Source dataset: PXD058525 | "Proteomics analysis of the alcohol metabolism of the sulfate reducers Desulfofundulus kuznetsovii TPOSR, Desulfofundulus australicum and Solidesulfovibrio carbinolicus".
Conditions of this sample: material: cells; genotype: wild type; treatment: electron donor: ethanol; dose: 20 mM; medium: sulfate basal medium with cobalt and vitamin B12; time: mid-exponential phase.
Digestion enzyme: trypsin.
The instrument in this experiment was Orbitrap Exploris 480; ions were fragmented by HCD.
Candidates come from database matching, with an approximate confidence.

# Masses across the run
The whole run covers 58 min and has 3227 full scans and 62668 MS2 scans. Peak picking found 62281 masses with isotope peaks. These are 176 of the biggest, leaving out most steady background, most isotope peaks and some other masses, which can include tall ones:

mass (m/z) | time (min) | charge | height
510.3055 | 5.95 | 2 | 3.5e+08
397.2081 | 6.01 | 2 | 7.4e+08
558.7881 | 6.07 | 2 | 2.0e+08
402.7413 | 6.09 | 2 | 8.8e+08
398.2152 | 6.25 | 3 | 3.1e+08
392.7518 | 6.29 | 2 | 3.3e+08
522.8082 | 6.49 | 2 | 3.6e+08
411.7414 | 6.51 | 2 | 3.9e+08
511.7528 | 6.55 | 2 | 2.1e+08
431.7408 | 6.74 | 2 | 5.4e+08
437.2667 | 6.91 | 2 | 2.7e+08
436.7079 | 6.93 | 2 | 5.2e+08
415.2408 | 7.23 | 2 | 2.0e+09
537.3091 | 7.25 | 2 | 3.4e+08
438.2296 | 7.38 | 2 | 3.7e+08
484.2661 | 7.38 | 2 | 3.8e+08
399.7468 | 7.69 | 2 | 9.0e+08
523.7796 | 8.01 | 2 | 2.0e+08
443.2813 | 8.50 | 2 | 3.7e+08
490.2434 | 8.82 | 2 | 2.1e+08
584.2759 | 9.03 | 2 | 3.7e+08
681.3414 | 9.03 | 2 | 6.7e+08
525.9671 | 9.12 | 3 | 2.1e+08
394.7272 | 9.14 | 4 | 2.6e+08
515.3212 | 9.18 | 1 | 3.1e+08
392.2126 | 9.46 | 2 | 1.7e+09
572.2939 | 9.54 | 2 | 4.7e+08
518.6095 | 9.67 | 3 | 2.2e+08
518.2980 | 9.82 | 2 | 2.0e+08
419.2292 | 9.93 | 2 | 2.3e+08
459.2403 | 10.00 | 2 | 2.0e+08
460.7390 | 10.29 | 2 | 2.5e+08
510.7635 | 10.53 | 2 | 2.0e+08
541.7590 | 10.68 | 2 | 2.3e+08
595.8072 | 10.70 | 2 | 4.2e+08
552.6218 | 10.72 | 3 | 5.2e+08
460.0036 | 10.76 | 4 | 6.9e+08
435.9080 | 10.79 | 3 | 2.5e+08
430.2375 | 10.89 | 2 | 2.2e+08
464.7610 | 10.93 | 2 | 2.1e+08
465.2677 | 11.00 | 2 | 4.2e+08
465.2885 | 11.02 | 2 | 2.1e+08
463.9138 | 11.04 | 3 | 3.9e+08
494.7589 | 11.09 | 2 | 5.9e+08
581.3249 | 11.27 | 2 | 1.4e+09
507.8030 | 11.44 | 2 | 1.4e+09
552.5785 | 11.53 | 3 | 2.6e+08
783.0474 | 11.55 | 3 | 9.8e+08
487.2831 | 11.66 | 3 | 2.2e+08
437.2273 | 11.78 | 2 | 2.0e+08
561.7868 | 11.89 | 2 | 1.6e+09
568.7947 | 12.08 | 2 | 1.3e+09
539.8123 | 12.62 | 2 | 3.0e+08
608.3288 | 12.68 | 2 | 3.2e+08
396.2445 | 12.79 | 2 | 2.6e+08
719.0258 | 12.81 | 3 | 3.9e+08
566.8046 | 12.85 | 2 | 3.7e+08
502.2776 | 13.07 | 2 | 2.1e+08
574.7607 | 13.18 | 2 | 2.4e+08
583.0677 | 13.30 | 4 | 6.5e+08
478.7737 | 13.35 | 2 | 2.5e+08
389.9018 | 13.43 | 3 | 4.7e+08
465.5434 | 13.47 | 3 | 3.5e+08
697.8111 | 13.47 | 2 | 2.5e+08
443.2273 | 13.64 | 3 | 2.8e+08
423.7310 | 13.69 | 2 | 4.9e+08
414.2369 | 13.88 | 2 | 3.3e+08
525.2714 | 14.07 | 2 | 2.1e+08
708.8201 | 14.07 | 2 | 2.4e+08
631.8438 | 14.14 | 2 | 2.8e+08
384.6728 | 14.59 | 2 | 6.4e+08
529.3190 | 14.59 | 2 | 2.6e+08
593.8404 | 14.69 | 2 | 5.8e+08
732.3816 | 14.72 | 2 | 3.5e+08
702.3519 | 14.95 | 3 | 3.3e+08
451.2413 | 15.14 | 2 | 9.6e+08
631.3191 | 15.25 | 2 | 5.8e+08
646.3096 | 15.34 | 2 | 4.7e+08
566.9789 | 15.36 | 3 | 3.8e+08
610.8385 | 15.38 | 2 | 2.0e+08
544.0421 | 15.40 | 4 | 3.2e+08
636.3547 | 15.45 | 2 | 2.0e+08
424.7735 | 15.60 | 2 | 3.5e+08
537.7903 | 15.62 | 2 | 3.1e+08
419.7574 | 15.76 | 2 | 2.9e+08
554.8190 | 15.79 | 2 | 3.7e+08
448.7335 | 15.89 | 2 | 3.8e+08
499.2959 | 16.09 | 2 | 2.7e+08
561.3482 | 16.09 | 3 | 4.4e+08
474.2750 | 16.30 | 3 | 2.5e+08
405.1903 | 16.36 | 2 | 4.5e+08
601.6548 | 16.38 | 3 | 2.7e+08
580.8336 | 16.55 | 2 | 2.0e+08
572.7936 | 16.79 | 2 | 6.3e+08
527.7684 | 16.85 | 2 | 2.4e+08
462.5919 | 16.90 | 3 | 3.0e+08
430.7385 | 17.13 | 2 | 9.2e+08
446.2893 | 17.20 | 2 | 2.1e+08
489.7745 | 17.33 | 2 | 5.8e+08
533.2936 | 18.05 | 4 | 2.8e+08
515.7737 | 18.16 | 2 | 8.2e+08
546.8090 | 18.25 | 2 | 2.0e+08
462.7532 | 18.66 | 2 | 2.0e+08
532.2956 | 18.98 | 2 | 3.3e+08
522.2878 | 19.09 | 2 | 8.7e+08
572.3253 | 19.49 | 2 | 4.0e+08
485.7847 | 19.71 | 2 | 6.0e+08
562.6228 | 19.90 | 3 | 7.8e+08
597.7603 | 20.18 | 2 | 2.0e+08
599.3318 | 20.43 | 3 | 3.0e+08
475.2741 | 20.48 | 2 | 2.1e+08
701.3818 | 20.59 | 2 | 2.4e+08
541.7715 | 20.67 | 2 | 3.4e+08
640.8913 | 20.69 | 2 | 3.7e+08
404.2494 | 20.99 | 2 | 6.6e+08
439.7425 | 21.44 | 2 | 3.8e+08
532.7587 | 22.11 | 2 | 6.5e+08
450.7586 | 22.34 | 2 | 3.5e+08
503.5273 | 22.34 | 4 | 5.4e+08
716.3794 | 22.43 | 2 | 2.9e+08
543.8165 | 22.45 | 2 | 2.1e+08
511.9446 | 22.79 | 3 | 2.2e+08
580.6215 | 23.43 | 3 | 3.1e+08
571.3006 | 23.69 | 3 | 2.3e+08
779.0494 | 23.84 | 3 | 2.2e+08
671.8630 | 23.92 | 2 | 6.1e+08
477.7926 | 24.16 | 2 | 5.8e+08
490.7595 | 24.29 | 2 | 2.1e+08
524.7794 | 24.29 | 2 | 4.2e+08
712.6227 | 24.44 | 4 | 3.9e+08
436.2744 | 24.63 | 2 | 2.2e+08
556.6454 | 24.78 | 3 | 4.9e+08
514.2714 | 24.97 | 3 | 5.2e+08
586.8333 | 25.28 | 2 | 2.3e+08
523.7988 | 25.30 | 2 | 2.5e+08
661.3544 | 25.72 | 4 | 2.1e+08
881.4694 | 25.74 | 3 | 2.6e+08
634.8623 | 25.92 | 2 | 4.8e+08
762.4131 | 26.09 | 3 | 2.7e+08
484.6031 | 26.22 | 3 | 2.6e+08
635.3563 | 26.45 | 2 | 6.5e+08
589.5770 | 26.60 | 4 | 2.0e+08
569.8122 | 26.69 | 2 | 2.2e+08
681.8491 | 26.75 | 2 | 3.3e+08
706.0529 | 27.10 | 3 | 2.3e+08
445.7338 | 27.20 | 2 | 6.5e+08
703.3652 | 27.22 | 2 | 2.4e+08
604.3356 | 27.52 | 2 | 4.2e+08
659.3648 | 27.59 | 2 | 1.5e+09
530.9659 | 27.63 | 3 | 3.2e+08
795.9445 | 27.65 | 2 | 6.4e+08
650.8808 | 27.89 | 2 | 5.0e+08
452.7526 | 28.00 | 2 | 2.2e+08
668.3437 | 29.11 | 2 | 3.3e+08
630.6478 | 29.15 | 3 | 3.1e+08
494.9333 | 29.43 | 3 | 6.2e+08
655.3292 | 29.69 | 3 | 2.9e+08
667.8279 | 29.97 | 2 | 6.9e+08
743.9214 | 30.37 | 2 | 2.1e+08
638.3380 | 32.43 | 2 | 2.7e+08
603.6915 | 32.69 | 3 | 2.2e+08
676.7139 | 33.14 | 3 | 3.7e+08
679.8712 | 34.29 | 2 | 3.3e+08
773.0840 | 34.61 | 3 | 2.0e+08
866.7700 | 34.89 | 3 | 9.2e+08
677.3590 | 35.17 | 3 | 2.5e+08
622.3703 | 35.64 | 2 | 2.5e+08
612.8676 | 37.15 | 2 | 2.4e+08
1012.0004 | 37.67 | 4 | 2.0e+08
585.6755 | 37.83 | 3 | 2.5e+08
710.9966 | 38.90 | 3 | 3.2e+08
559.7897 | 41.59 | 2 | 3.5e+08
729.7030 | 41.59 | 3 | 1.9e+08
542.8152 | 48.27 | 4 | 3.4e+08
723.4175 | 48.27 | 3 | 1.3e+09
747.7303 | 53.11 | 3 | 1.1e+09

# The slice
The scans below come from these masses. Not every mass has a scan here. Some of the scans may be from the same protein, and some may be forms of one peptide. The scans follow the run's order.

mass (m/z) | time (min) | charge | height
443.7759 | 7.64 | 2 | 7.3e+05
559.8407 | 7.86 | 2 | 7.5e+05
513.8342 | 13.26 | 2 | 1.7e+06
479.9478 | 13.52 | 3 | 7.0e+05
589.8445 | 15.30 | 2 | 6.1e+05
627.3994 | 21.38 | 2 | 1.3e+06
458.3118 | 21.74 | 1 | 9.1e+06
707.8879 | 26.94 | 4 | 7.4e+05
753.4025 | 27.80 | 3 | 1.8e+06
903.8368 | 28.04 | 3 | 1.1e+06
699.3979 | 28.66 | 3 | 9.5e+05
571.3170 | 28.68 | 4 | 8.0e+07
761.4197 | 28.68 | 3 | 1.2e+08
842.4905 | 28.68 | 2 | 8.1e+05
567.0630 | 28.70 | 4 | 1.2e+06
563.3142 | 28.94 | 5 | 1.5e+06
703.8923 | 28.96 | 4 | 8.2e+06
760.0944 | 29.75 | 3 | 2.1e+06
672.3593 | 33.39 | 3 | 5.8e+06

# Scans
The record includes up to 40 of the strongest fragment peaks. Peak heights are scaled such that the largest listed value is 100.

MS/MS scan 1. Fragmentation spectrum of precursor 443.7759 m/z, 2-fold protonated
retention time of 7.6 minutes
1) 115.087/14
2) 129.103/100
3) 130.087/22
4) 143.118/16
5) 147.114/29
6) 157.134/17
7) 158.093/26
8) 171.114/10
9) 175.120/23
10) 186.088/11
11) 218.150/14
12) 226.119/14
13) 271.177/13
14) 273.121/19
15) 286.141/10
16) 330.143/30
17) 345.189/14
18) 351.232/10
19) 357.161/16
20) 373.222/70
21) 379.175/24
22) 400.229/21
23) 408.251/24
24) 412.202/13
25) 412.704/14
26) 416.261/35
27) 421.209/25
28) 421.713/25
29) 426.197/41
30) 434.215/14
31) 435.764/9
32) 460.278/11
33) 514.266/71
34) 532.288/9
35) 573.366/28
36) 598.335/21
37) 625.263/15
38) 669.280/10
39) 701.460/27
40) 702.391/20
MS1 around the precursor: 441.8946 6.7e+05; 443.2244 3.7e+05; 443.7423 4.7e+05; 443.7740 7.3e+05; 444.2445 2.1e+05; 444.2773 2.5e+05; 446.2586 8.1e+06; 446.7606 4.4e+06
Identified fragments:
m/z 147.114: y_1
m/z 218.150: y_2
m/z 460.278: y_4
m/z 573.366: y_5
m/z 701.460: y_6
m/z 351.232: y_6^2
m/z 408.251: y_7^2
m/z 186.088: b_2
m/z 129.103: y_1-H2O
m/z 130.087: y_1-NH3
m/z 158.093: a_2
Peptide matches: {"ANKIEIAK": "almost certain"}

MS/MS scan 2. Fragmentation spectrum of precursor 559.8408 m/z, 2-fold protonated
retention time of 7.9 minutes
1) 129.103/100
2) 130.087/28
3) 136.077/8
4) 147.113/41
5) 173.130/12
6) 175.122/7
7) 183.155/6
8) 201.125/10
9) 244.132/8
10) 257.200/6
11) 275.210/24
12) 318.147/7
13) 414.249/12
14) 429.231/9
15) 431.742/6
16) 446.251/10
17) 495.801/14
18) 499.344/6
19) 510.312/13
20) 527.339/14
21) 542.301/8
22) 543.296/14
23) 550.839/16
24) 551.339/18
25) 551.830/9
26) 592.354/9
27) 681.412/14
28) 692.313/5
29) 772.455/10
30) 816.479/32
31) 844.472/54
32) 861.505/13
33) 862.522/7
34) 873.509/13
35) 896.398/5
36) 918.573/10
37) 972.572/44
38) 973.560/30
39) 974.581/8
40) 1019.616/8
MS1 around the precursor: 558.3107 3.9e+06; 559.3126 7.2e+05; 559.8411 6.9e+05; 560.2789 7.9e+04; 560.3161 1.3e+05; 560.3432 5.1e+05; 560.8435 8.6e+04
Identified fragments:
m/z 147.113: y_1
m/z 275.210: y_2
m/z 592.354: y_5
m/z 918.573: y_8
m/z 1019.616: y_9
m/z 510.312: y_9^2
m/z 201.125: b_2
m/z 414.249: b_4
m/z 527.339: b_5
m/z 681.412: b_7
m/z 844.472: b_8
m/z 972.572: b_9
m/z 129.103: y_1-H2O
m/z 130.087: y_1-NH3
m/z 257.200: y_2-H2O
m/z 173.130: a_2
m/z 816.479: a_8
m/z 550.839: p-H2O^2
m/z 551.339: p-NH3^2
m/z 318.147: int. PGY
m/z 136.077: immonium Y
Peptide matches: {"VTGRIPGYKK": "almost certain"}

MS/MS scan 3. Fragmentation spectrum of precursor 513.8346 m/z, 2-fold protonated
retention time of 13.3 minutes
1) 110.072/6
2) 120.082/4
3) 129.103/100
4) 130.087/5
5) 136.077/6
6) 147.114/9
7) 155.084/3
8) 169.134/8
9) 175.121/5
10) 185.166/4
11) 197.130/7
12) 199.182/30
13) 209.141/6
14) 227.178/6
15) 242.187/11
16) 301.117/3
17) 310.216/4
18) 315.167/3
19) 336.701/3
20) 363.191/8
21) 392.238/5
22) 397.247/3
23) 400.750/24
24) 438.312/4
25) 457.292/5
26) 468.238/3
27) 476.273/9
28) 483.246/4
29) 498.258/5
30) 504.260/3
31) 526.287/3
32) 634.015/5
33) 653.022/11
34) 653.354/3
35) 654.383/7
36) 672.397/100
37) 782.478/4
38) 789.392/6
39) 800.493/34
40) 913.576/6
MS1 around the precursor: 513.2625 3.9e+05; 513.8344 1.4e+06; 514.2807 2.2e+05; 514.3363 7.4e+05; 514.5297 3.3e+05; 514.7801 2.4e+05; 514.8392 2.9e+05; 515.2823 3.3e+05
Identified fragments:
m/z 147.114: y_1
m/z 363.191: y_3
m/z 476.273: y_4
m/z 672.397: y_6
m/z 336.701: y_6^2
m/z 800.493: y_7
m/z 400.750: y_7^2
m/z 913.576: y_8
m/z 457.292: y_8^2
m/z 227.178: b_2
m/z 129.103: y_1-H2O
m/z 130.087: y_1-NH3
m/z 654.383: y_6-H2O
m/z 782.478: y_7-H2O
m/z 392.238: y_7-NH3^2
m/z 199.182: a_2
m/z 169.134: int. PV-CO
m/z 197.130: int. PV
m/z 242.187: int. LK
m/z 310.216: int. PVI
m/z 397.247: int. PVIS
m/z 438.312: int. LKPV
m/z 526.287: int. PVISE
Peptide matches: {"LLKPVISEK": "almost certain"}

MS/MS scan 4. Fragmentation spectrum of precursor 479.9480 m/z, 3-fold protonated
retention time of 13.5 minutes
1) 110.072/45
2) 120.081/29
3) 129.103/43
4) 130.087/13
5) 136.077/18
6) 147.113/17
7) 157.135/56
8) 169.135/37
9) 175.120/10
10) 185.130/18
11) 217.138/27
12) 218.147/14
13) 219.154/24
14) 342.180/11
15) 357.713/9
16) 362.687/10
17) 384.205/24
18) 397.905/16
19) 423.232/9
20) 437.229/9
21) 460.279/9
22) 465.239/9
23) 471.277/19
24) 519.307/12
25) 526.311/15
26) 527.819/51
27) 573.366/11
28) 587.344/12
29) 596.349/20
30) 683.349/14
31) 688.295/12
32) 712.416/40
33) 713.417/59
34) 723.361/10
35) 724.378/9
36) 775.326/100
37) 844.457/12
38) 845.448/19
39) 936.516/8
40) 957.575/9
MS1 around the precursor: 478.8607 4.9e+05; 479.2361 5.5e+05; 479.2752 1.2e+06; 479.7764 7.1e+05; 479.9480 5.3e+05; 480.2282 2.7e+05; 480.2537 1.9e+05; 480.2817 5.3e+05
Relative to scan 1, this peptide measures about 551.28 Da heavier. Recurring here: scan 1's y_1, y_4 and y_5.
Identified fragments:
m/z 147.113: y_1
m/z 460.279: y_4
m/z 573.366: y_5
m/z 957.575: y_9
m/z 527.819: y_10^2
m/z 596.349: y_11^2
m/z 384.205: b_3
m/z 129.103: y_1-H2O
m/z 130.087: y_1-NH3
m/z 519.307: y_10-NH3^2
m/z 587.344: y_11-H2O^2
m/z 110.072: immonium H
m/z 120.081: immonium F
Peptide matches: {"FVHPAANKIEIAK": "almost certain"}

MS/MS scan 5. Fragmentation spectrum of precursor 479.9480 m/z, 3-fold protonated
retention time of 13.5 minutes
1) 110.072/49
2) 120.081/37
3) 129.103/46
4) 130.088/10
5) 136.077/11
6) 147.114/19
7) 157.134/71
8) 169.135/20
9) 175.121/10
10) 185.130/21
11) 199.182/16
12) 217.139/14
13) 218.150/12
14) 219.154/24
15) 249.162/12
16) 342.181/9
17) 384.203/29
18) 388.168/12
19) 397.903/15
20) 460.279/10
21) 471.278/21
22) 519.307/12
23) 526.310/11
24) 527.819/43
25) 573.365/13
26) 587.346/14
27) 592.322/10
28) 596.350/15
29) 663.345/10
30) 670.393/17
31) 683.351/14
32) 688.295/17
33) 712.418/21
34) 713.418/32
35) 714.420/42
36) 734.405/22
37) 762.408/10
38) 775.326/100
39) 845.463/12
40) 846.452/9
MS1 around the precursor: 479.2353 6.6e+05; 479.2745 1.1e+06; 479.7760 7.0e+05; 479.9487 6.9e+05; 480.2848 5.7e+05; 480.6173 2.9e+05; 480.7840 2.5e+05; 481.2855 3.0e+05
The same precursor as scan 4 and at about the same time. The peaks in common include that scan's b_3, y_1, y_4, y_5, y_10^2 and y_11^2.
Identified fragments:
m/z 147.114: y_1
m/z 218.150: y_2
m/z 460.279: y_4
m/z 573.365: y_5
m/z 527.819: y_10^2
m/z 596.350: y_11^2
m/z 397.903: y_11^3
m/z 384.203: b_3
m/z 129.103: y_1-H2O
m/z 130.088: y_1-NH3
m/z 519.307: y_10-NH3^2
m/z 587.346: y_11-H2O^2
m/z 219.154: a_2
m/z 110.072: immonium H
m/z 120.081: immonium F
Peptide matches: {"FVHPAANKIEIAK": "almost certain"}

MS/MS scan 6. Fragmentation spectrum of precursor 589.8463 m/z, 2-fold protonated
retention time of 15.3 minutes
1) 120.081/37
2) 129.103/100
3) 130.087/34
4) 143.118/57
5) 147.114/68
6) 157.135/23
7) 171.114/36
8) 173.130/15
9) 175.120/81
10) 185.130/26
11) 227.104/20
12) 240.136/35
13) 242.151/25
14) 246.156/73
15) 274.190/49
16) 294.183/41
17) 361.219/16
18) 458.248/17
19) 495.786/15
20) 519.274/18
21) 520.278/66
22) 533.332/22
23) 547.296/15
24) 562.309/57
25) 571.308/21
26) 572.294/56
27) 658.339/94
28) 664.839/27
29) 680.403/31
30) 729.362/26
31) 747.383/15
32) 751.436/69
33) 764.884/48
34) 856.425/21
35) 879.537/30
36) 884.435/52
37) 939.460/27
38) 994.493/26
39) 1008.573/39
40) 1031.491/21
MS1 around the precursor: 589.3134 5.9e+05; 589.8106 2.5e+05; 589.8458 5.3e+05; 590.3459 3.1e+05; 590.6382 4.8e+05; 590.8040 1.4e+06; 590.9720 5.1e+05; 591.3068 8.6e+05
Identified fragments:
m/z 147.114: y_1
m/z 533.332: y_5
m/z 680.403: y_6
m/z 751.436: y_7
m/z 879.537: y_8
m/z 1008.573: y_9
m/z 171.114: b_2
m/z 129.103: y_1-H2O
m/z 130.087: y_1-NH3
m/z 495.786: y_9-H2O^2
m/z 458.248: b_9-H2O^2
m/z 143.118: a_2
m/z 120.081: immonium F
Peptide matches: {"AVEKAFSVTVK": "almost certain"}

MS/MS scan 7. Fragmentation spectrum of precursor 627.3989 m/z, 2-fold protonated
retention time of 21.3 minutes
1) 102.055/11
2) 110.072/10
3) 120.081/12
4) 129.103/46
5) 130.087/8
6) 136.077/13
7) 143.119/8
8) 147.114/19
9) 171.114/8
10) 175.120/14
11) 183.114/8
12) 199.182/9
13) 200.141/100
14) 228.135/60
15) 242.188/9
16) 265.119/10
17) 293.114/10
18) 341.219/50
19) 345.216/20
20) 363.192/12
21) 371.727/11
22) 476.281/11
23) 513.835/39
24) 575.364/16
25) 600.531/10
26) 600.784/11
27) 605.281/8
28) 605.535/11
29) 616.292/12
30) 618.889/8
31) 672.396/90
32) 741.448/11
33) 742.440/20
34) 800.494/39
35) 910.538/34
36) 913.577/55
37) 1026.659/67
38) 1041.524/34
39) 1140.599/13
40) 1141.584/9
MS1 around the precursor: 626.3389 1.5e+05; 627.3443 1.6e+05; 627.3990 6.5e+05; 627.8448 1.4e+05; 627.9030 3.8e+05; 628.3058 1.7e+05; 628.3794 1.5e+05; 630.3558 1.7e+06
Against scan 3, the neutral mass is about 227.13 Da heavier. Shared peaks include that scan's y_1, y_3, y_6, y_7 and y_8.
Identified fragments:
m/z 147.114: y_1
m/z 363.192: y_3
m/z 672.396: y_6
m/z 800.494: y_7
m/z 913.577: y_8
m/z 1026.659: y_9
m/z 513.835: y_9^2
m/z 228.135: b_2
m/z 341.219: b_3
m/z 129.103: y_1-H2O
m/z 130.087: y_1-NH3
m/z 200.141: a_2
m/z 618.889: p-NH3^2
m/z 242.188: int. LK
m/z 102.055: immonium E
Peptide matches: {"NILLKPVISEK": "almost certain"}

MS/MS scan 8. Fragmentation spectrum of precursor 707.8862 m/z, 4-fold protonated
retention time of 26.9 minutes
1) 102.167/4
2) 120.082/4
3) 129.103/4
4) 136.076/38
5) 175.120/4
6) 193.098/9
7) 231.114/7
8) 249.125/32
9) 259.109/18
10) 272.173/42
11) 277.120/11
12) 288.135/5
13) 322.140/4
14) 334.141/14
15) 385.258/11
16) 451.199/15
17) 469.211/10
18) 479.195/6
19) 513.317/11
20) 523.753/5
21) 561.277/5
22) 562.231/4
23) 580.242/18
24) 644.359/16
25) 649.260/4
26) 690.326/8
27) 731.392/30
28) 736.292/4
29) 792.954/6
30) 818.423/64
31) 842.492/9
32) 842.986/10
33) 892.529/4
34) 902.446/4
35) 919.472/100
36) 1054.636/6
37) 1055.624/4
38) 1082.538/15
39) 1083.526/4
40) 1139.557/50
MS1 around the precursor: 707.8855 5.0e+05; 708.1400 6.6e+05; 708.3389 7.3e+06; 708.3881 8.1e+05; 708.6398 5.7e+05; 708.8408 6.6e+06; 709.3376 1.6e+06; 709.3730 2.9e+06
Identified fragments:
m/z 1054.636: y_10
m/z 792.954: y_14^2
m/z 842.492: y_15^2
m/z 523.753: b_10^2
m/z 129.103: y_1-H2O
m/z 120.082: immonium F
m/z 842.986: y_15^2 M+1
Peptide matches: {"ATM(+15.99)VKDAANQVVFFVHPAANKIEIAK": "about even"}

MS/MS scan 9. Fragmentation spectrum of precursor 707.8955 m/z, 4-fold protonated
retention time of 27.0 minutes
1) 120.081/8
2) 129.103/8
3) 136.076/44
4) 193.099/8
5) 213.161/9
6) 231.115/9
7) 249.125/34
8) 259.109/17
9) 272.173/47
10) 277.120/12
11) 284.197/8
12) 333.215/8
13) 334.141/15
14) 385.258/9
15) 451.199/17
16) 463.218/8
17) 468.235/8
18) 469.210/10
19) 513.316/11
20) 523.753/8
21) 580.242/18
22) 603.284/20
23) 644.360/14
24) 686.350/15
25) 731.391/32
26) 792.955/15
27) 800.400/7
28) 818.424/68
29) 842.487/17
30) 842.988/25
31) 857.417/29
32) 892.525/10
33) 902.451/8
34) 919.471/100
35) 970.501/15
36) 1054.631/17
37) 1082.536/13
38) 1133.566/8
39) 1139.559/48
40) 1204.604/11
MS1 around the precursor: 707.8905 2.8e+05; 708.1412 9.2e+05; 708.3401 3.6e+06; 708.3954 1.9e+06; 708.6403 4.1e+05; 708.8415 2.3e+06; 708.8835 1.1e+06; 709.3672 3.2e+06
Identified fragments:
m/z 1054.631: y_10
m/z 792.955: y_14^2
m/z 842.487: y_15^2
m/z 523.753: b_10^2
m/z 129.103: y_1-H2O
m/z 451.199: b_9-NH3^2
m/z 120.081: immonium F
m/z 842.988: y_15^2 M+1
Peptide matches: {"ATM(+15.99)VKDAANQVVFFVHPAANKIEIAK": "about even"}

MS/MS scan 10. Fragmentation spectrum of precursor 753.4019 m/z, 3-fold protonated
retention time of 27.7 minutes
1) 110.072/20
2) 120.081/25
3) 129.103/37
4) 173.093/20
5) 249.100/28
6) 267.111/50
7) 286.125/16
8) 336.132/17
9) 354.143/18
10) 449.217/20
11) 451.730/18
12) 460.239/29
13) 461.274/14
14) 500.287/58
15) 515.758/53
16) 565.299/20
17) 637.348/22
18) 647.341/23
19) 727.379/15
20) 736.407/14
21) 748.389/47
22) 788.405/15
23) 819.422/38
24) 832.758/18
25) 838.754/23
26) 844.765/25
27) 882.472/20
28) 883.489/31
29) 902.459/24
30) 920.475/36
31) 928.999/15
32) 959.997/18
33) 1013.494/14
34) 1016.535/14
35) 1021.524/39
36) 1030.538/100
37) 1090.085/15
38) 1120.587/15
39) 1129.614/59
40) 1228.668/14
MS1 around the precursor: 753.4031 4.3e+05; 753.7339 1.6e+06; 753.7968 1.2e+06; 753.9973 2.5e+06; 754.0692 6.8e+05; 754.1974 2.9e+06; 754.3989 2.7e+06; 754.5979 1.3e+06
Identified fragments:
m/z 500.287: y_5
m/z 637.348: y_6
m/z 736.407: y_7
m/z 883.489: y_8
m/z 1030.538: y_9
m/z 1129.614: y_10
m/z 173.093: b_2
m/z 788.405: b_8
m/z 902.459: b_9
m/z 451.730: b_9^2
m/z 515.758: b_10^2
m/z 565.299: b_11^2
m/z 1228.668: b_12
m/z 129.103: y_1-H2O
m/z 727.379: y_13-NH3^2
m/z 286.125: b_3-H2O
m/z 1013.494: b_10-NH3
m/z 110.072: immonium H
m/z 120.081: immonium F
Peptide matches: {"ATMVKDAANQVVFFVHPAANK": "almost certain"}

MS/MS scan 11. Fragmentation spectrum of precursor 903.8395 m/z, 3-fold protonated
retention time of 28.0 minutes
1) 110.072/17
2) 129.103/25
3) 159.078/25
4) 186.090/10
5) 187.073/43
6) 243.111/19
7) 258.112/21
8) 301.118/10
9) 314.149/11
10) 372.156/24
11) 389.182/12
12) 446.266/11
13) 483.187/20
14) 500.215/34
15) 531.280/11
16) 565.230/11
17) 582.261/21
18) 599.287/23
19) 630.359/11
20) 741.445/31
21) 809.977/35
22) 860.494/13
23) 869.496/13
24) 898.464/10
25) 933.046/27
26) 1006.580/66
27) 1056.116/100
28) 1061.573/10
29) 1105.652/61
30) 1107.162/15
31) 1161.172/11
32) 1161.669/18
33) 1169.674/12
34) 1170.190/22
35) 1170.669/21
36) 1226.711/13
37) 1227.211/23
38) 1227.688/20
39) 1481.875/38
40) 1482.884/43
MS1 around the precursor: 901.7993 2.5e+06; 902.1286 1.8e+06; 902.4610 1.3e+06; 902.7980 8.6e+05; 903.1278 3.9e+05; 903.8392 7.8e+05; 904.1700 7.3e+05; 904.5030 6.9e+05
Identified fragments:
m/z 446.266: y_4
m/z 1481.875: y_14
m/z 741.445: y_14^2
m/z 809.977: y_15^2
m/z 933.046: y_17^2
m/z 1006.580: y_18^2
m/z 1056.116: y_19^2
m/z 1105.652: y_20^2
m/z 1169.674: y_21^2
m/z 1226.711: y_22^2
m/z 187.073: b_2
m/z 258.112: b_3
m/z 372.156: b_4
m/z 500.215: b_5
m/z 599.287: b_6
m/z 129.103: y_1-H2O
m/z 1161.172: y_21-NH3^2
m/z 483.187: b_5-NH3
m/z 582.261: b_6-NH3
m/z 159.078: a_2
m/z 186.090: int. AN
m/z 243.111: int. NQ
m/z 314.149: int. ANQ
m/z 531.280: int. FFVH
m/z 110.072: immonium H
m/z 1161.669: y_21-NH3^2 M+1
m/z 1227.211: y_22^2 M+1
m/z 1482.884: y_14 M+1
Peptide matches: {"DAANQVVFFVHPAANKIEIAKAVEK": "highly likely"}

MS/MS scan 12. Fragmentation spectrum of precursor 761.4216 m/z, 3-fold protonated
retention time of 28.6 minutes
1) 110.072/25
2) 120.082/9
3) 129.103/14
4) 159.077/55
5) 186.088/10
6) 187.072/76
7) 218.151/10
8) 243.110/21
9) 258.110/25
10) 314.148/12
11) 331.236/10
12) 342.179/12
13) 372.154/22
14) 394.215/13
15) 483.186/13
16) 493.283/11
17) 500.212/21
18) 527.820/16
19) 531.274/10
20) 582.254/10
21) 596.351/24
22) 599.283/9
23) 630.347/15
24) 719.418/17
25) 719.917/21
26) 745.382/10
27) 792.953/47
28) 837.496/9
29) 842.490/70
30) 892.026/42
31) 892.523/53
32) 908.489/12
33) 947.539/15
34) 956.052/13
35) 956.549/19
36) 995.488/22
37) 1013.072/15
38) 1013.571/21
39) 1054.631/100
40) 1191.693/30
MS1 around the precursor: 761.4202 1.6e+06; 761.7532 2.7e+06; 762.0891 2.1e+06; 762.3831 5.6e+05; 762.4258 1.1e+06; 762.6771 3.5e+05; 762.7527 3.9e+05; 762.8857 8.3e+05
Relative to scan 11, this peptide measures about 427.25 Da lighter. Shared peaks include that scan's b_2, b_3, b_4, b_5 and b_6. Shifted by that mass, divided by the ion's charge: scan 11's y_14 to 1054.631 (y_10 here), y_14^2 to 527.820 (y_10^2 here), y_15^2 to 596.351 (y_11^2 here), y_17^2 to 719.418 (y_13^2 here), y_18^2 to 792.953 (y_14^2 here).
Identified fragments:
m/z 218.151: y_2
m/z 331.236: y_3
m/z 1054.631: y_10
m/z 527.820: y_10^2
m/z 1191.693: y_11
m/z 596.351: y_11^2
m/z 719.418: y_13^2
m/z 792.953: y_14^2
m/z 842.490: y_15^2
m/z 892.026: y_16^2
m/z 956.052: y_17^2
m/z 1013.072: y_18^2
m/z 187.072: b_2
m/z 258.110: b_3
m/z 372.154: b_4
m/z 500.212: b_5
m/z 599.283: b_6
m/z 129.103: y_1-H2O
m/z 947.539: y_17-NH3^2
m/z 483.186: b_5-NH3
m/z 582.254: b_6-NH3
m/z 159.077: a_2
m/z 186.088: int. AN
m/z 243.110: int. NQ
m/z 314.148: int. ANQ
m/z 342.179: int. NQV
m/z 394.215: int. VFF
m/z 493.283: int. VVFF
m/z 531.274: int. FFVH
m/z 110.072: immonium H
m/z 120.082: immonium F
m/z 719.917: y_13^2 M+1
m/z 892.523: y_16^2 M+1
m/z 956.549: y_17^2 M+1
m/z 1013.571: y_18^2 M+1
Peptide matches: {"DAANQVVFFVHPAANKIEIAK": "almost certain"}

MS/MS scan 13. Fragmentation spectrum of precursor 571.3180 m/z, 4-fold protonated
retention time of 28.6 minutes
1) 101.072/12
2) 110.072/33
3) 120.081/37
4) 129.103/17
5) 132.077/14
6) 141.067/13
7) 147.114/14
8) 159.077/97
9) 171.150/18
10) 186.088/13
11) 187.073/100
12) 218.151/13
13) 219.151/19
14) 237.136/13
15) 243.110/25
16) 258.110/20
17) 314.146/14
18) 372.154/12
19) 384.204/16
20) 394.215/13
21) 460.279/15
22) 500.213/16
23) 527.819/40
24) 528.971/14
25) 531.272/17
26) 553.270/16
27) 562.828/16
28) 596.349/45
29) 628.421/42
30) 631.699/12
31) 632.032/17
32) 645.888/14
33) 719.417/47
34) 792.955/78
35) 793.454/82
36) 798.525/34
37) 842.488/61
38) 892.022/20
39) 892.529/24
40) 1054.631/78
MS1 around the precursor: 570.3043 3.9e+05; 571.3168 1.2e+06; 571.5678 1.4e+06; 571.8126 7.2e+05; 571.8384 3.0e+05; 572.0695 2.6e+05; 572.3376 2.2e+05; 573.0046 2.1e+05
The same neutral mass as scan 12, at another charge and at about the same time. Shared peaks include that scan's y_2, y_10, y_10^2, y_11^2, y_13^2, y_14^2, y_15^2 and y_16^2.
Identified fragments:
m/z 147.114: y_1
m/z 218.151: y_2
m/z 460.279: y_4
m/z 1054.631: y_10
m/z 527.819: y_10^2
m/z 596.349: y_11^2
m/z 645.888: y_12^2
m/z 719.417: y_13^2
m/z 792.955: y_14^2
m/z 528.971: y_14^3
m/z 842.488: y_15^2
m/z 892.022: y_16^2
m/z 187.073: b_2
m/z 258.110: b_3
m/z 372.154: b_4
m/z 500.213: b_5
m/z 129.103: y_1-H2O
m/z 159.077: a_2
m/z 186.088: int. AN
m/z 237.136: int. VH
m/z 243.110: int. NQ
m/z 314.146: int. ANQ
m/z 384.204: int. FVH
m/z 394.215: int. VFF
m/z 531.272: int. FFVH
m/z 101.072: immonium Q
m/z 110.072: immonium H
m/z 120.081: immonium F
m/z 793.454: y_14^2 M+1
m/z 892.529: y_16^2 M+1
Peptide matches: {"DAANQVVFFVHPAANKIEIAK": "almost certain"}

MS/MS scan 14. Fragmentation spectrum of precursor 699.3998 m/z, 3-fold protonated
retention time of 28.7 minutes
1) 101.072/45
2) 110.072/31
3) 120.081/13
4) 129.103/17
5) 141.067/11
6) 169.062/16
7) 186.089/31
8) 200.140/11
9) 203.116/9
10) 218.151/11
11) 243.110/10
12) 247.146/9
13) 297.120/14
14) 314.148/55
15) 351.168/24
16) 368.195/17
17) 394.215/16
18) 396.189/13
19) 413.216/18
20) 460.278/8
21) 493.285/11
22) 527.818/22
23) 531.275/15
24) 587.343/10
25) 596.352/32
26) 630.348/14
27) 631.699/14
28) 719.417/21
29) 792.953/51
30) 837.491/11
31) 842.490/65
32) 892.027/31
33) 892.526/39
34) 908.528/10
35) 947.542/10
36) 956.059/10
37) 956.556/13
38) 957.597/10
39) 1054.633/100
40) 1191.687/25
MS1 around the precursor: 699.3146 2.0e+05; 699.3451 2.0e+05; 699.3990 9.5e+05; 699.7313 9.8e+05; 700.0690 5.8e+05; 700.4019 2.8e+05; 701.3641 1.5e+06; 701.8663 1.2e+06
Against scan 13, the neutral mass is about 186.07 Da lighter. The two peak together, so the shorter may have broken off the longer in the ion source. Recurring here: that scan's y_4, y_10, y_10^2, y_11^2, y_13^2, y_14^2, y_15^2 and y_16^2. Moved by the same mass: that scan's b_4 to 186.089 (b_2 here), b_5 to 314.148 (b_3 here).
Identified fragments:
m/z 218.151: y_2
m/z 460.278: y_4
m/z 1054.633: y_10
m/z 527.818: y_10^2
m/z 1191.687: y_11
m/z 596.352: y_11^2
m/z 719.417: y_13^2
m/z 792.953: y_14^2
m/z 842.490: y_15^2
m/z 892.027: y_16^2
m/z 956.059: y_17^2
m/z 186.089: b_2
m/z 314.148: b_3
m/z 413.216: b_4
m/z 129.103: y_1-H2O
m/z 200.140: y_2-H2O
m/z 587.343: y_11-H2O^2
m/z 947.542: y_17-NH3^2
m/z 169.062: b_2-NH3
m/z 297.120: b_3-NH3
m/z 396.189: b_4-NH3
m/z 243.110: int. NQ
m/z 247.146: int. VF
m/z 394.215: int. VFF
m/z 493.285: int. VVFF
m/z 531.275: int. FFVH
m/z 101.072: immonium Q
m/z 110.072: immonium H
m/z 120.081: immonium F
m/z 892.526: y_16^2 M+1
m/z 956.556: y_17^2 M+1
Peptide matches: {"ANQVVFFVHPAANKIEIAK": "almost certain"}

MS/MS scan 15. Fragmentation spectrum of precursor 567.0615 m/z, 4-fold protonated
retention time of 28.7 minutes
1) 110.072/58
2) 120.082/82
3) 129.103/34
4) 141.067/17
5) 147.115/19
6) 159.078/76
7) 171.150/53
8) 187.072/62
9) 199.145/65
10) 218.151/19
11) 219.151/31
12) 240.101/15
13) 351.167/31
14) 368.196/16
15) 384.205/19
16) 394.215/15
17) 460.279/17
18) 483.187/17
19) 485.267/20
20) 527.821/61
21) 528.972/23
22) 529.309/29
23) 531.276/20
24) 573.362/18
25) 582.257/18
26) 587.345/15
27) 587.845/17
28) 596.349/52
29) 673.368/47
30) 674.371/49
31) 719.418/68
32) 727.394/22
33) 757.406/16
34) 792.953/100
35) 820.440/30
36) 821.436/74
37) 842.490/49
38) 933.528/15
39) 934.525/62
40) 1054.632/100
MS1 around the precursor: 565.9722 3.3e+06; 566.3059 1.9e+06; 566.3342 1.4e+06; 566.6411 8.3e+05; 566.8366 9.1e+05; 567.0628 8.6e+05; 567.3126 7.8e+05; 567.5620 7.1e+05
Against scan 13, this peptide measures about 17.03 Da lighter. Recurring here: scan 13's y_4, y_10, y_10^2, y_11^2, y_13^2, y_14^2, y_14^3 and y_15^2. Moved by the same mass: that scan's b_5 to 483.187.
Identified fragments:
m/z 147.115: y_1
m/z 218.151: y_2
m/z 460.279: y_4
m/z 573.362: y_5
m/z 1054.632: y_10
m/z 527.821: y_10^2
m/z 596.349: y_11^2
m/z 719.418: y_13^2
m/z 792.953: y_14^2
m/z 528.972: y_14^3
m/z 842.490: y_15^2
m/z 187.072: b_2
m/z 483.187: b_5
m/z 582.257: b_6
m/z 129.103: y_1-H2O
m/z 587.345: y_11-H2O^2
m/z 240.101: b_3-H2O
m/z 159.078: a_2
m/z 171.150: int. VV-CO
m/z 199.145: int. VV
m/z 384.205: int. FVH
m/z 394.215: int. VFF
m/z 531.276: int. FFVH
m/z 110.072: immonium H
m/z 120.082: immonium F
m/z 529.309: y_14^3 M+1
m/z 587.845: y_11-H2O^2 M+1
Peptide matches: {"DAAN(-17.03)QVVFFVHPAANKIEIAK": "about even", "DAANQ(-17.03)VVFFVHPAANKIEIAK": "less likely"}

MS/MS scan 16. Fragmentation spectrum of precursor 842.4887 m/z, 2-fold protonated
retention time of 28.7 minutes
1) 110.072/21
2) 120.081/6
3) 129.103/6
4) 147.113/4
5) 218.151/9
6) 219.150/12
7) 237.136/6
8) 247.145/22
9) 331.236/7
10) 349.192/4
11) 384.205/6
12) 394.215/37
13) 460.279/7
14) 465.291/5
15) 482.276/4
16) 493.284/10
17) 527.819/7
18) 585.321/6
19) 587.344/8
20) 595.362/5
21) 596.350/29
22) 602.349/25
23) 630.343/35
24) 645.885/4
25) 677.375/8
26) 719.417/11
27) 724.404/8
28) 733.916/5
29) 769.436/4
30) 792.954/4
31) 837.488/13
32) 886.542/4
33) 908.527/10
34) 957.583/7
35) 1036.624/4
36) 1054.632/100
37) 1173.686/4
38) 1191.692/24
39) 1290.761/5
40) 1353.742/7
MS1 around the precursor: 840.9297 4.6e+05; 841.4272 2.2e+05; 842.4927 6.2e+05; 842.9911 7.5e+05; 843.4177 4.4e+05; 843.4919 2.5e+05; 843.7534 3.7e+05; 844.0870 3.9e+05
Compared with scan 4, the neutral mass is about 246.14 Da heavier. Shared peaks include that scan's y_1, y_4, y_9, y_10^2 and y_11^2. Moved by the same mass: that scan's b_3 to 630.343 (b_5 here).
Identified fragments:
m/z 147.113: y_1
m/z 218.151: y_2
m/z 331.236: y_3
m/z 460.279: y_4
m/z 886.542: y_8
m/z 957.583: y_9
m/z 1054.632: y_10
m/z 527.819: y_10^2
m/z 1191.692: y_11
m/z 596.350: y_11^2
m/z 1290.761: y_12
m/z 645.885: y_12^2
m/z 719.417: y_13^2
m/z 792.954: y_14^2
m/z 247.145: b_2
m/z 394.215: b_3
m/z 493.284: b_4
m/z 630.343: b_5
m/z 1353.742: b_12
m/z 677.375: b_12^2
m/z 733.916: b_13^2
m/z 769.436: b_14^2
m/z 129.103: y_1-H2O
m/z 1036.624: y_10-H2O
m/z 1173.686: y_11-H2O
m/z 587.344: y_11-H2O^2
m/z 219.150: a_2
m/z 465.291: a_4
m/z 602.349: a_5
m/z 237.136: int. VH
m/z 384.205: int. FVH
m/z 482.276: int. PAANK
m/z 595.362: int. PAANKI
m/z 110.072: immonium H
m/z 120.081: immonium F
Peptide matches: {"VFFVHPAANKIEIAK": "almost certain"}

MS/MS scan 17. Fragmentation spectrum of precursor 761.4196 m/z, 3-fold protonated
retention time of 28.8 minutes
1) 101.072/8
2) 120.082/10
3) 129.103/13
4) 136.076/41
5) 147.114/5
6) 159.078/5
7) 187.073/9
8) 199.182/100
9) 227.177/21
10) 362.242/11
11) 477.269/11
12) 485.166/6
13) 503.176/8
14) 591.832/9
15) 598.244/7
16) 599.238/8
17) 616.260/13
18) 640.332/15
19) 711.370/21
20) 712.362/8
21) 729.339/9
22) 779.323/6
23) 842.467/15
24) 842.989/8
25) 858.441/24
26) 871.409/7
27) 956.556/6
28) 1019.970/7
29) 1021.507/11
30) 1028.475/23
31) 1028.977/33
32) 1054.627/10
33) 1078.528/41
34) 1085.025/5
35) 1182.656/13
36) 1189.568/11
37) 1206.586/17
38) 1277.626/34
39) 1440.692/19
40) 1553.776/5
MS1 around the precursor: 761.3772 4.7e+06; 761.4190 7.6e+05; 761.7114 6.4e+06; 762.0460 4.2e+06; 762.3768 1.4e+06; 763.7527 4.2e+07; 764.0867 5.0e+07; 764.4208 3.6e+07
The same neutral mass as scan 13, at another charge and at about the same time. Recurring here: scan 13's b_2, y_1 and y_10.
Identified fragments:
m/z 147.114: y_1
m/z 1054.627: y_10
m/z 842.467: y_15^2
m/z 187.073: b_2
m/z 129.103: y_1-H2O
m/z 159.078: a_2
m/z 101.072: immonium Q
m/z 120.082: immonium F
Peptide matches: {"DAANQVVFFVHPAANKIEIAK": "about even"}
Probable second peptide in the scan: IIGDNTDLYAQGYFAYDSKK/3 at m/z 761.38, with b_2 227.177, y_3 362.242, y_4 477.269, y_5 640.332, y_6 711.370, b_7 729.339, y_7 858.441, y_10 1206.586

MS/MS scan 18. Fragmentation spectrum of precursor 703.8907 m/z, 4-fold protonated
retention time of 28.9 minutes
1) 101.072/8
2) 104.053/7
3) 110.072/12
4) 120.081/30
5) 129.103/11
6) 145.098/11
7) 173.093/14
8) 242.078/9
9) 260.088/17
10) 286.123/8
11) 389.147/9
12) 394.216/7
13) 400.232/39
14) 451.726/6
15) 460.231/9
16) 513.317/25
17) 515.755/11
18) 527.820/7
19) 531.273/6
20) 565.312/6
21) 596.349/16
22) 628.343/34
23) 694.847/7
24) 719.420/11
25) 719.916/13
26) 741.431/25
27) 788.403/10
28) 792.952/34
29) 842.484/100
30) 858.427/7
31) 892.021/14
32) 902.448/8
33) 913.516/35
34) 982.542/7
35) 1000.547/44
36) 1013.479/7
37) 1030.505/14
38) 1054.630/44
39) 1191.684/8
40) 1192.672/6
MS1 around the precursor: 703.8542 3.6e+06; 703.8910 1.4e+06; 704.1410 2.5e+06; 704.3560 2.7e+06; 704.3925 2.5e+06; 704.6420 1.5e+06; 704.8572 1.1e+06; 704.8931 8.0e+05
Compared with scan 12, the neutral mass is about 530.29 Da heavier. The peaks in common include that scan's y_10, y_10^2, y_11, y_11^2, y_13^2, y_14^2, y_15^2 and y_16^2. Moved by the same mass: scan 12's b_3 to 788.403 (b_8 here), b_4 to 902.448 (b_9 here), b_5 to 1030.505 (b_10 here).
Identified fragments:
m/z 1054.630: y_10
m/z 527.820: y_10^2
m/z 1191.684: y_11
m/z 596.349: y_11^2
m/z 719.420: y_13^2
m/z 792.952: y_14^2
m/z 842.484: y_15^2
m/z 892.021: y_16^2
m/z 173.093: b_2
m/z 788.403: b_8
m/z 902.448: b_9
m/z 451.726: b_9^2
m/z 1030.505: b_10
m/z 515.755: b_10^2
m/z 129.103: y_1-H2O
m/z 286.123: b_3-H2O
m/z 1013.479: b_10-NH3
m/z 145.098: a_2
m/z 394.216: int. VFF
m/z 531.273: int. FFVH
m/z 101.072: immonium Q
m/z 104.053: immonium M
m/z 110.072: immonium H
m/z 120.081: immonium F
m/z 719.916: y_13^2 M+1
Peptide matches: {"ATMVKDAANQVVFFVHPAANKIEIAK": "highly likely"}
Probable second peptide in the scan: DGSFSATLDLPAGR/2 at m/z 703.85, with b_3 260.088, y_4 400.232, y_5 513.317, y_6 628.343, y_7 741.431, y_9 913.516, y_10 1000.547

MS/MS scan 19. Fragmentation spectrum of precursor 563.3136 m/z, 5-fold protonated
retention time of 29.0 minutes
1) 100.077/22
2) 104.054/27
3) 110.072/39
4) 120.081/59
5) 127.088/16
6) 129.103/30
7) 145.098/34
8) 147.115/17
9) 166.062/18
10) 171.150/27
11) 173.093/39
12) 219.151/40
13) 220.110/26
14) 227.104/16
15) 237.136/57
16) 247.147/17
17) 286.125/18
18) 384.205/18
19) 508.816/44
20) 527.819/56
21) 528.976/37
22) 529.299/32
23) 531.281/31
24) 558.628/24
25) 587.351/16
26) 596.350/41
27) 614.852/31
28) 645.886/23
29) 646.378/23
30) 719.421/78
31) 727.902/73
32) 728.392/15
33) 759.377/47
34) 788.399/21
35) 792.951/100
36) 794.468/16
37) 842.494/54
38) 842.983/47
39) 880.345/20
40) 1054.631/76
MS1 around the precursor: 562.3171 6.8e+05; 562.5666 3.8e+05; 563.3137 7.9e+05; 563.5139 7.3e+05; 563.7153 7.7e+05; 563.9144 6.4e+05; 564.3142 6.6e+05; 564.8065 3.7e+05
Same neutral mass as scan 18, in a different charge state and at about the same time. The peaks in common include that scan's b_2, b_8, y_10, y_10^2, y_11^2, y_13^2, y_14^2 and y_15^2.
Identified fragments:
m/z 147.115: y_1
m/z 1054.631: y_10
m/z 527.819: y_10^2
m/z 596.350: y_11^2
m/z 645.886: y_12^2
m/z 719.421: y_13^2
m/z 792.951: y_14^2
m/z 528.976: y_14^3
m/z 842.494: y_15^2
m/z 173.093: b_2
m/z 788.399: b_8
m/z 129.103: y_1-H2O
m/z 587.351: y_11-H2O^2
m/z 286.125: b_3-H2O
m/z 145.098: a_2
m/z 219.151: int. VF-CO
m/z 237.136: int. VH
m/z 247.147: int. VF
m/z 384.205: int. FVH
m/z 104.054: immonium M
m/z 110.072: immonium H
m/z 120.081: immonium F
Peptide matches: {"ATMVKDAANQVVFFVHPAANKIEIAK": "highly likely"}

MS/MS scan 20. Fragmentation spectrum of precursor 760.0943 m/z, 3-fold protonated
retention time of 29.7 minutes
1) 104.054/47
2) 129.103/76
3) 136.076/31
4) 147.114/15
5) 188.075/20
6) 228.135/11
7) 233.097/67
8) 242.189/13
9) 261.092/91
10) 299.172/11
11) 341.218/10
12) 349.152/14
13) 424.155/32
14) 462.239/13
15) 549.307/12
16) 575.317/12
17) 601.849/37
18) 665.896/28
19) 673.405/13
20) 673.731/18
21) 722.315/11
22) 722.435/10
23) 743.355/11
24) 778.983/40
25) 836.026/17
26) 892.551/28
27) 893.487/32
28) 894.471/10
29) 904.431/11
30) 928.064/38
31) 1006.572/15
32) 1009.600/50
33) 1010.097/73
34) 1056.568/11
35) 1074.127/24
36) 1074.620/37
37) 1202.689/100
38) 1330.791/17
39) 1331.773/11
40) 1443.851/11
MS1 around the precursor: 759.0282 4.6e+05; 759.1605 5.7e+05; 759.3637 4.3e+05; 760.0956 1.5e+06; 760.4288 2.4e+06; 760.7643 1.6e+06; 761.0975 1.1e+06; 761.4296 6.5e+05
Identified fragments:
m/z 147.114: y_1
m/z 549.307: y_5
m/z 893.487: y_8
m/z 1006.572: y_9
m/z 1202.689: y_11
m/z 601.849: y_11^2
m/z 1330.791: y_12
m/z 665.896: y_12^2
m/z 1443.851: y_13
m/z 722.435: y_13^2
m/z 778.983: y_14^2
m/z 892.551: y_16^2
m/z 928.064: y_17^2
m/z 1009.600: y_18^2
m/z 673.405: y_18^3
m/z 1074.127: y_19^2
m/z 261.092: b_2
m/z 424.155: b_3
m/z 722.315: b_6
m/z 129.103: y_1-H2O
m/z 233.097: a_2
m/z 228.135: int. NI
m/z 242.189: int. LK
m/z 299.172: int. ANI
m/z 341.218: int. NIL
m/z 349.152: int. YAN
m/z 462.239: int. YANI
m/z 104.054: immonium M
m/z 136.076: immonium Y
m/z 1010.097: y_18^2 M+1
m/z 1074.620: y_19^2 M+1
Peptide matches: {"MEYANILLKPVISEKATMVK": "almost certain"}

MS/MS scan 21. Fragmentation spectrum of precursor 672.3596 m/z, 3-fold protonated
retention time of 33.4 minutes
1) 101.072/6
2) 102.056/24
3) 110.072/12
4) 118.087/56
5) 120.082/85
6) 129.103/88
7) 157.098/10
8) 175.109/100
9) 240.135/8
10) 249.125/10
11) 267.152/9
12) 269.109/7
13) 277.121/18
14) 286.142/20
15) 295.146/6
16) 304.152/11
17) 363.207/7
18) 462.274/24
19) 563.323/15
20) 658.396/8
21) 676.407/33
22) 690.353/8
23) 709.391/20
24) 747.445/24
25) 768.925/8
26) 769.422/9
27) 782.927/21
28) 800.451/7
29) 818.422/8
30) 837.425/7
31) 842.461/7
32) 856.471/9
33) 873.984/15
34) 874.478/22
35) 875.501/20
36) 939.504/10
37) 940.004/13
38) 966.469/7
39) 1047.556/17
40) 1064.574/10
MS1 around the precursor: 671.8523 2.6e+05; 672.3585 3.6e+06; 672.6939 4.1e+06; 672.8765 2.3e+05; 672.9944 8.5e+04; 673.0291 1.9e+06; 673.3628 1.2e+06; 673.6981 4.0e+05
Identified fragments:
m/z 118.087: y_1
m/z 175.109: y_2
m/z 304.152: y_3
m/z 363.207: b_3
m/z 462.274: b_4
m/z 563.323: b_5
m/z 676.407: b_6
m/z 747.445: b_7
m/z 875.501: b_8
m/z 1047.556: b_10
m/z 709.391: b_13^2
m/z 782.927: b_14^2
m/z 157.098: y_2-H2O
m/z 286.142: y_3-H2O
m/z 818.422: y_15-NH3^2
m/z 658.396: b_6-H2O
m/z 249.125: int. EF-CO
m/z 267.152: int. FF-CO
m/z 277.121: int. EF
m/z 295.146: int. FF
m/z 101.072: immonium Q
m/z 102.056: immonium E
m/z 120.082: immonium F
Peptide matches: {"KAYVTLAQGDKIEFFEGV": "almost certain"}

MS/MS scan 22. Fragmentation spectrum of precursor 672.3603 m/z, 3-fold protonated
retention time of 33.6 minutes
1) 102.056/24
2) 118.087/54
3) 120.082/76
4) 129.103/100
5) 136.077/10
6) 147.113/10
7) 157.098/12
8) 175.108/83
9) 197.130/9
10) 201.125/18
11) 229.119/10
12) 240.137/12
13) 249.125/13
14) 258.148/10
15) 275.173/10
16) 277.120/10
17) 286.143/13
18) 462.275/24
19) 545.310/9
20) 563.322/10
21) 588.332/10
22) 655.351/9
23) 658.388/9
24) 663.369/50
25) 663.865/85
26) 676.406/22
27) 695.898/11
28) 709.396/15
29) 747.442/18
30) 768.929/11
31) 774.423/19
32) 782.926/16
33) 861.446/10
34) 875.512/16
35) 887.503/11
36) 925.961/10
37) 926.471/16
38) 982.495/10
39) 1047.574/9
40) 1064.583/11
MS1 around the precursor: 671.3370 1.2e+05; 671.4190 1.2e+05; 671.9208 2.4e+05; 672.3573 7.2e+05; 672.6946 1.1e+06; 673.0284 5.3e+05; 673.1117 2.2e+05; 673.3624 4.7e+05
Same precursor as scan 21 and at about the same time. The peaks in common include that scan's b_5, b_6, b_7, b_8, b_13^2, b_14^2, y_1 and y_2.
Identified fragments:
m/z 118.087: y_1
m/z 175.108: y_2
m/z 462.275: b_4
m/z 563.322: b_5
m/z 676.406: b_6
m/z 747.442: b_7
m/z 875.512: b_8
m/z 588.332: b_11^2
m/z 709.396: b_13^2
m/z 782.926: b_14^2
m/z 157.098: y_2-H2O
m/z 286.143: y_3-H2O
m/z 545.310: b_5-H2O
m/z 658.388: b_6-H2O
m/z 774.423: b_14-NH3^2
m/z 201.125: int. VT
m/z 249.125: int. EF-CO
m/z 277.120: int. EF
m/z 102.056: immonium E
m/z 120.082: immonium F
m/z 136.077: immonium Y
Peptide matches: {"KAYVTLAQGDKIEFFEGV": "almost certain"}

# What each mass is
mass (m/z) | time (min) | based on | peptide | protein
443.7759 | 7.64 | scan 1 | ANKIEIAK | rplW
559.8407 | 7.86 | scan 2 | VTGRIPGYKK | rplW
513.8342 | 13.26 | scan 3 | LLKPVISEK | rplW
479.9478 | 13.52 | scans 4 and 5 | FVHPAANKIEIAK | rplW
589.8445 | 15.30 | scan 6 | AVEKAFSVTVK | rplW
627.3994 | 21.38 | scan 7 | NILLKPVISEK | rplW
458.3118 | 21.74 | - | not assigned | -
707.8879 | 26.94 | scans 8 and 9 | ATM(+15.99)VKDAANQVVFFVHPAANKIEIAK (uncertain) | rplW, if the peptide is right
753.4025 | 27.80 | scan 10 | ATMVKDAANQVVFFVHPAANK | rplW
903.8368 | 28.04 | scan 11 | DAANQVVFFVHPAANKIEIAKAVEK | rplW
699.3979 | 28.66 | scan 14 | ANQVVFFVHPAANKIEIAK | rplW
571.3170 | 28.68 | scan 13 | DAANQVVFFVHPAANKIEIAK | rplW
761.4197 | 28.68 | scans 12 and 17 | DAANQVVFFVHPAANKIEIAK | rplW
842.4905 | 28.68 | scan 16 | VFFVHPAANKIEIAK | rplW
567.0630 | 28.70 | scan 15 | DAAN(-17.03)QVVFFVHPAANKIEIAK (uncertain) | rplW, if the peptide is right
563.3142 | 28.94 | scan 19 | ATMVKDAANQVVFFVHPAANKIEIAK | rplW
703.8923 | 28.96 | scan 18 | ATMVKDAANQVVFFVHPAANKIEIAK | rplW
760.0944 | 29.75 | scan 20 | MEYANILLKPVISEKATMVK | rplW
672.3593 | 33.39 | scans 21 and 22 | KAYVTLAQGDKIEFFEGV | rplW

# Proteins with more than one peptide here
- Scans 1, 2, 3, 4, 5, 6, 7, 10, 11, 12, 13, 14, 16, 18, 19, 20, 21 and 22: 14 peptides of Large ribosomal subunit protein uL23 (rplW, A0A4P6HMM8, Solidesulfovibrio carbinolicus). These scans cover residues 1-52 and 70-96 of its 96 residues. Scans 8, 9, 15 and 17 may belong here too.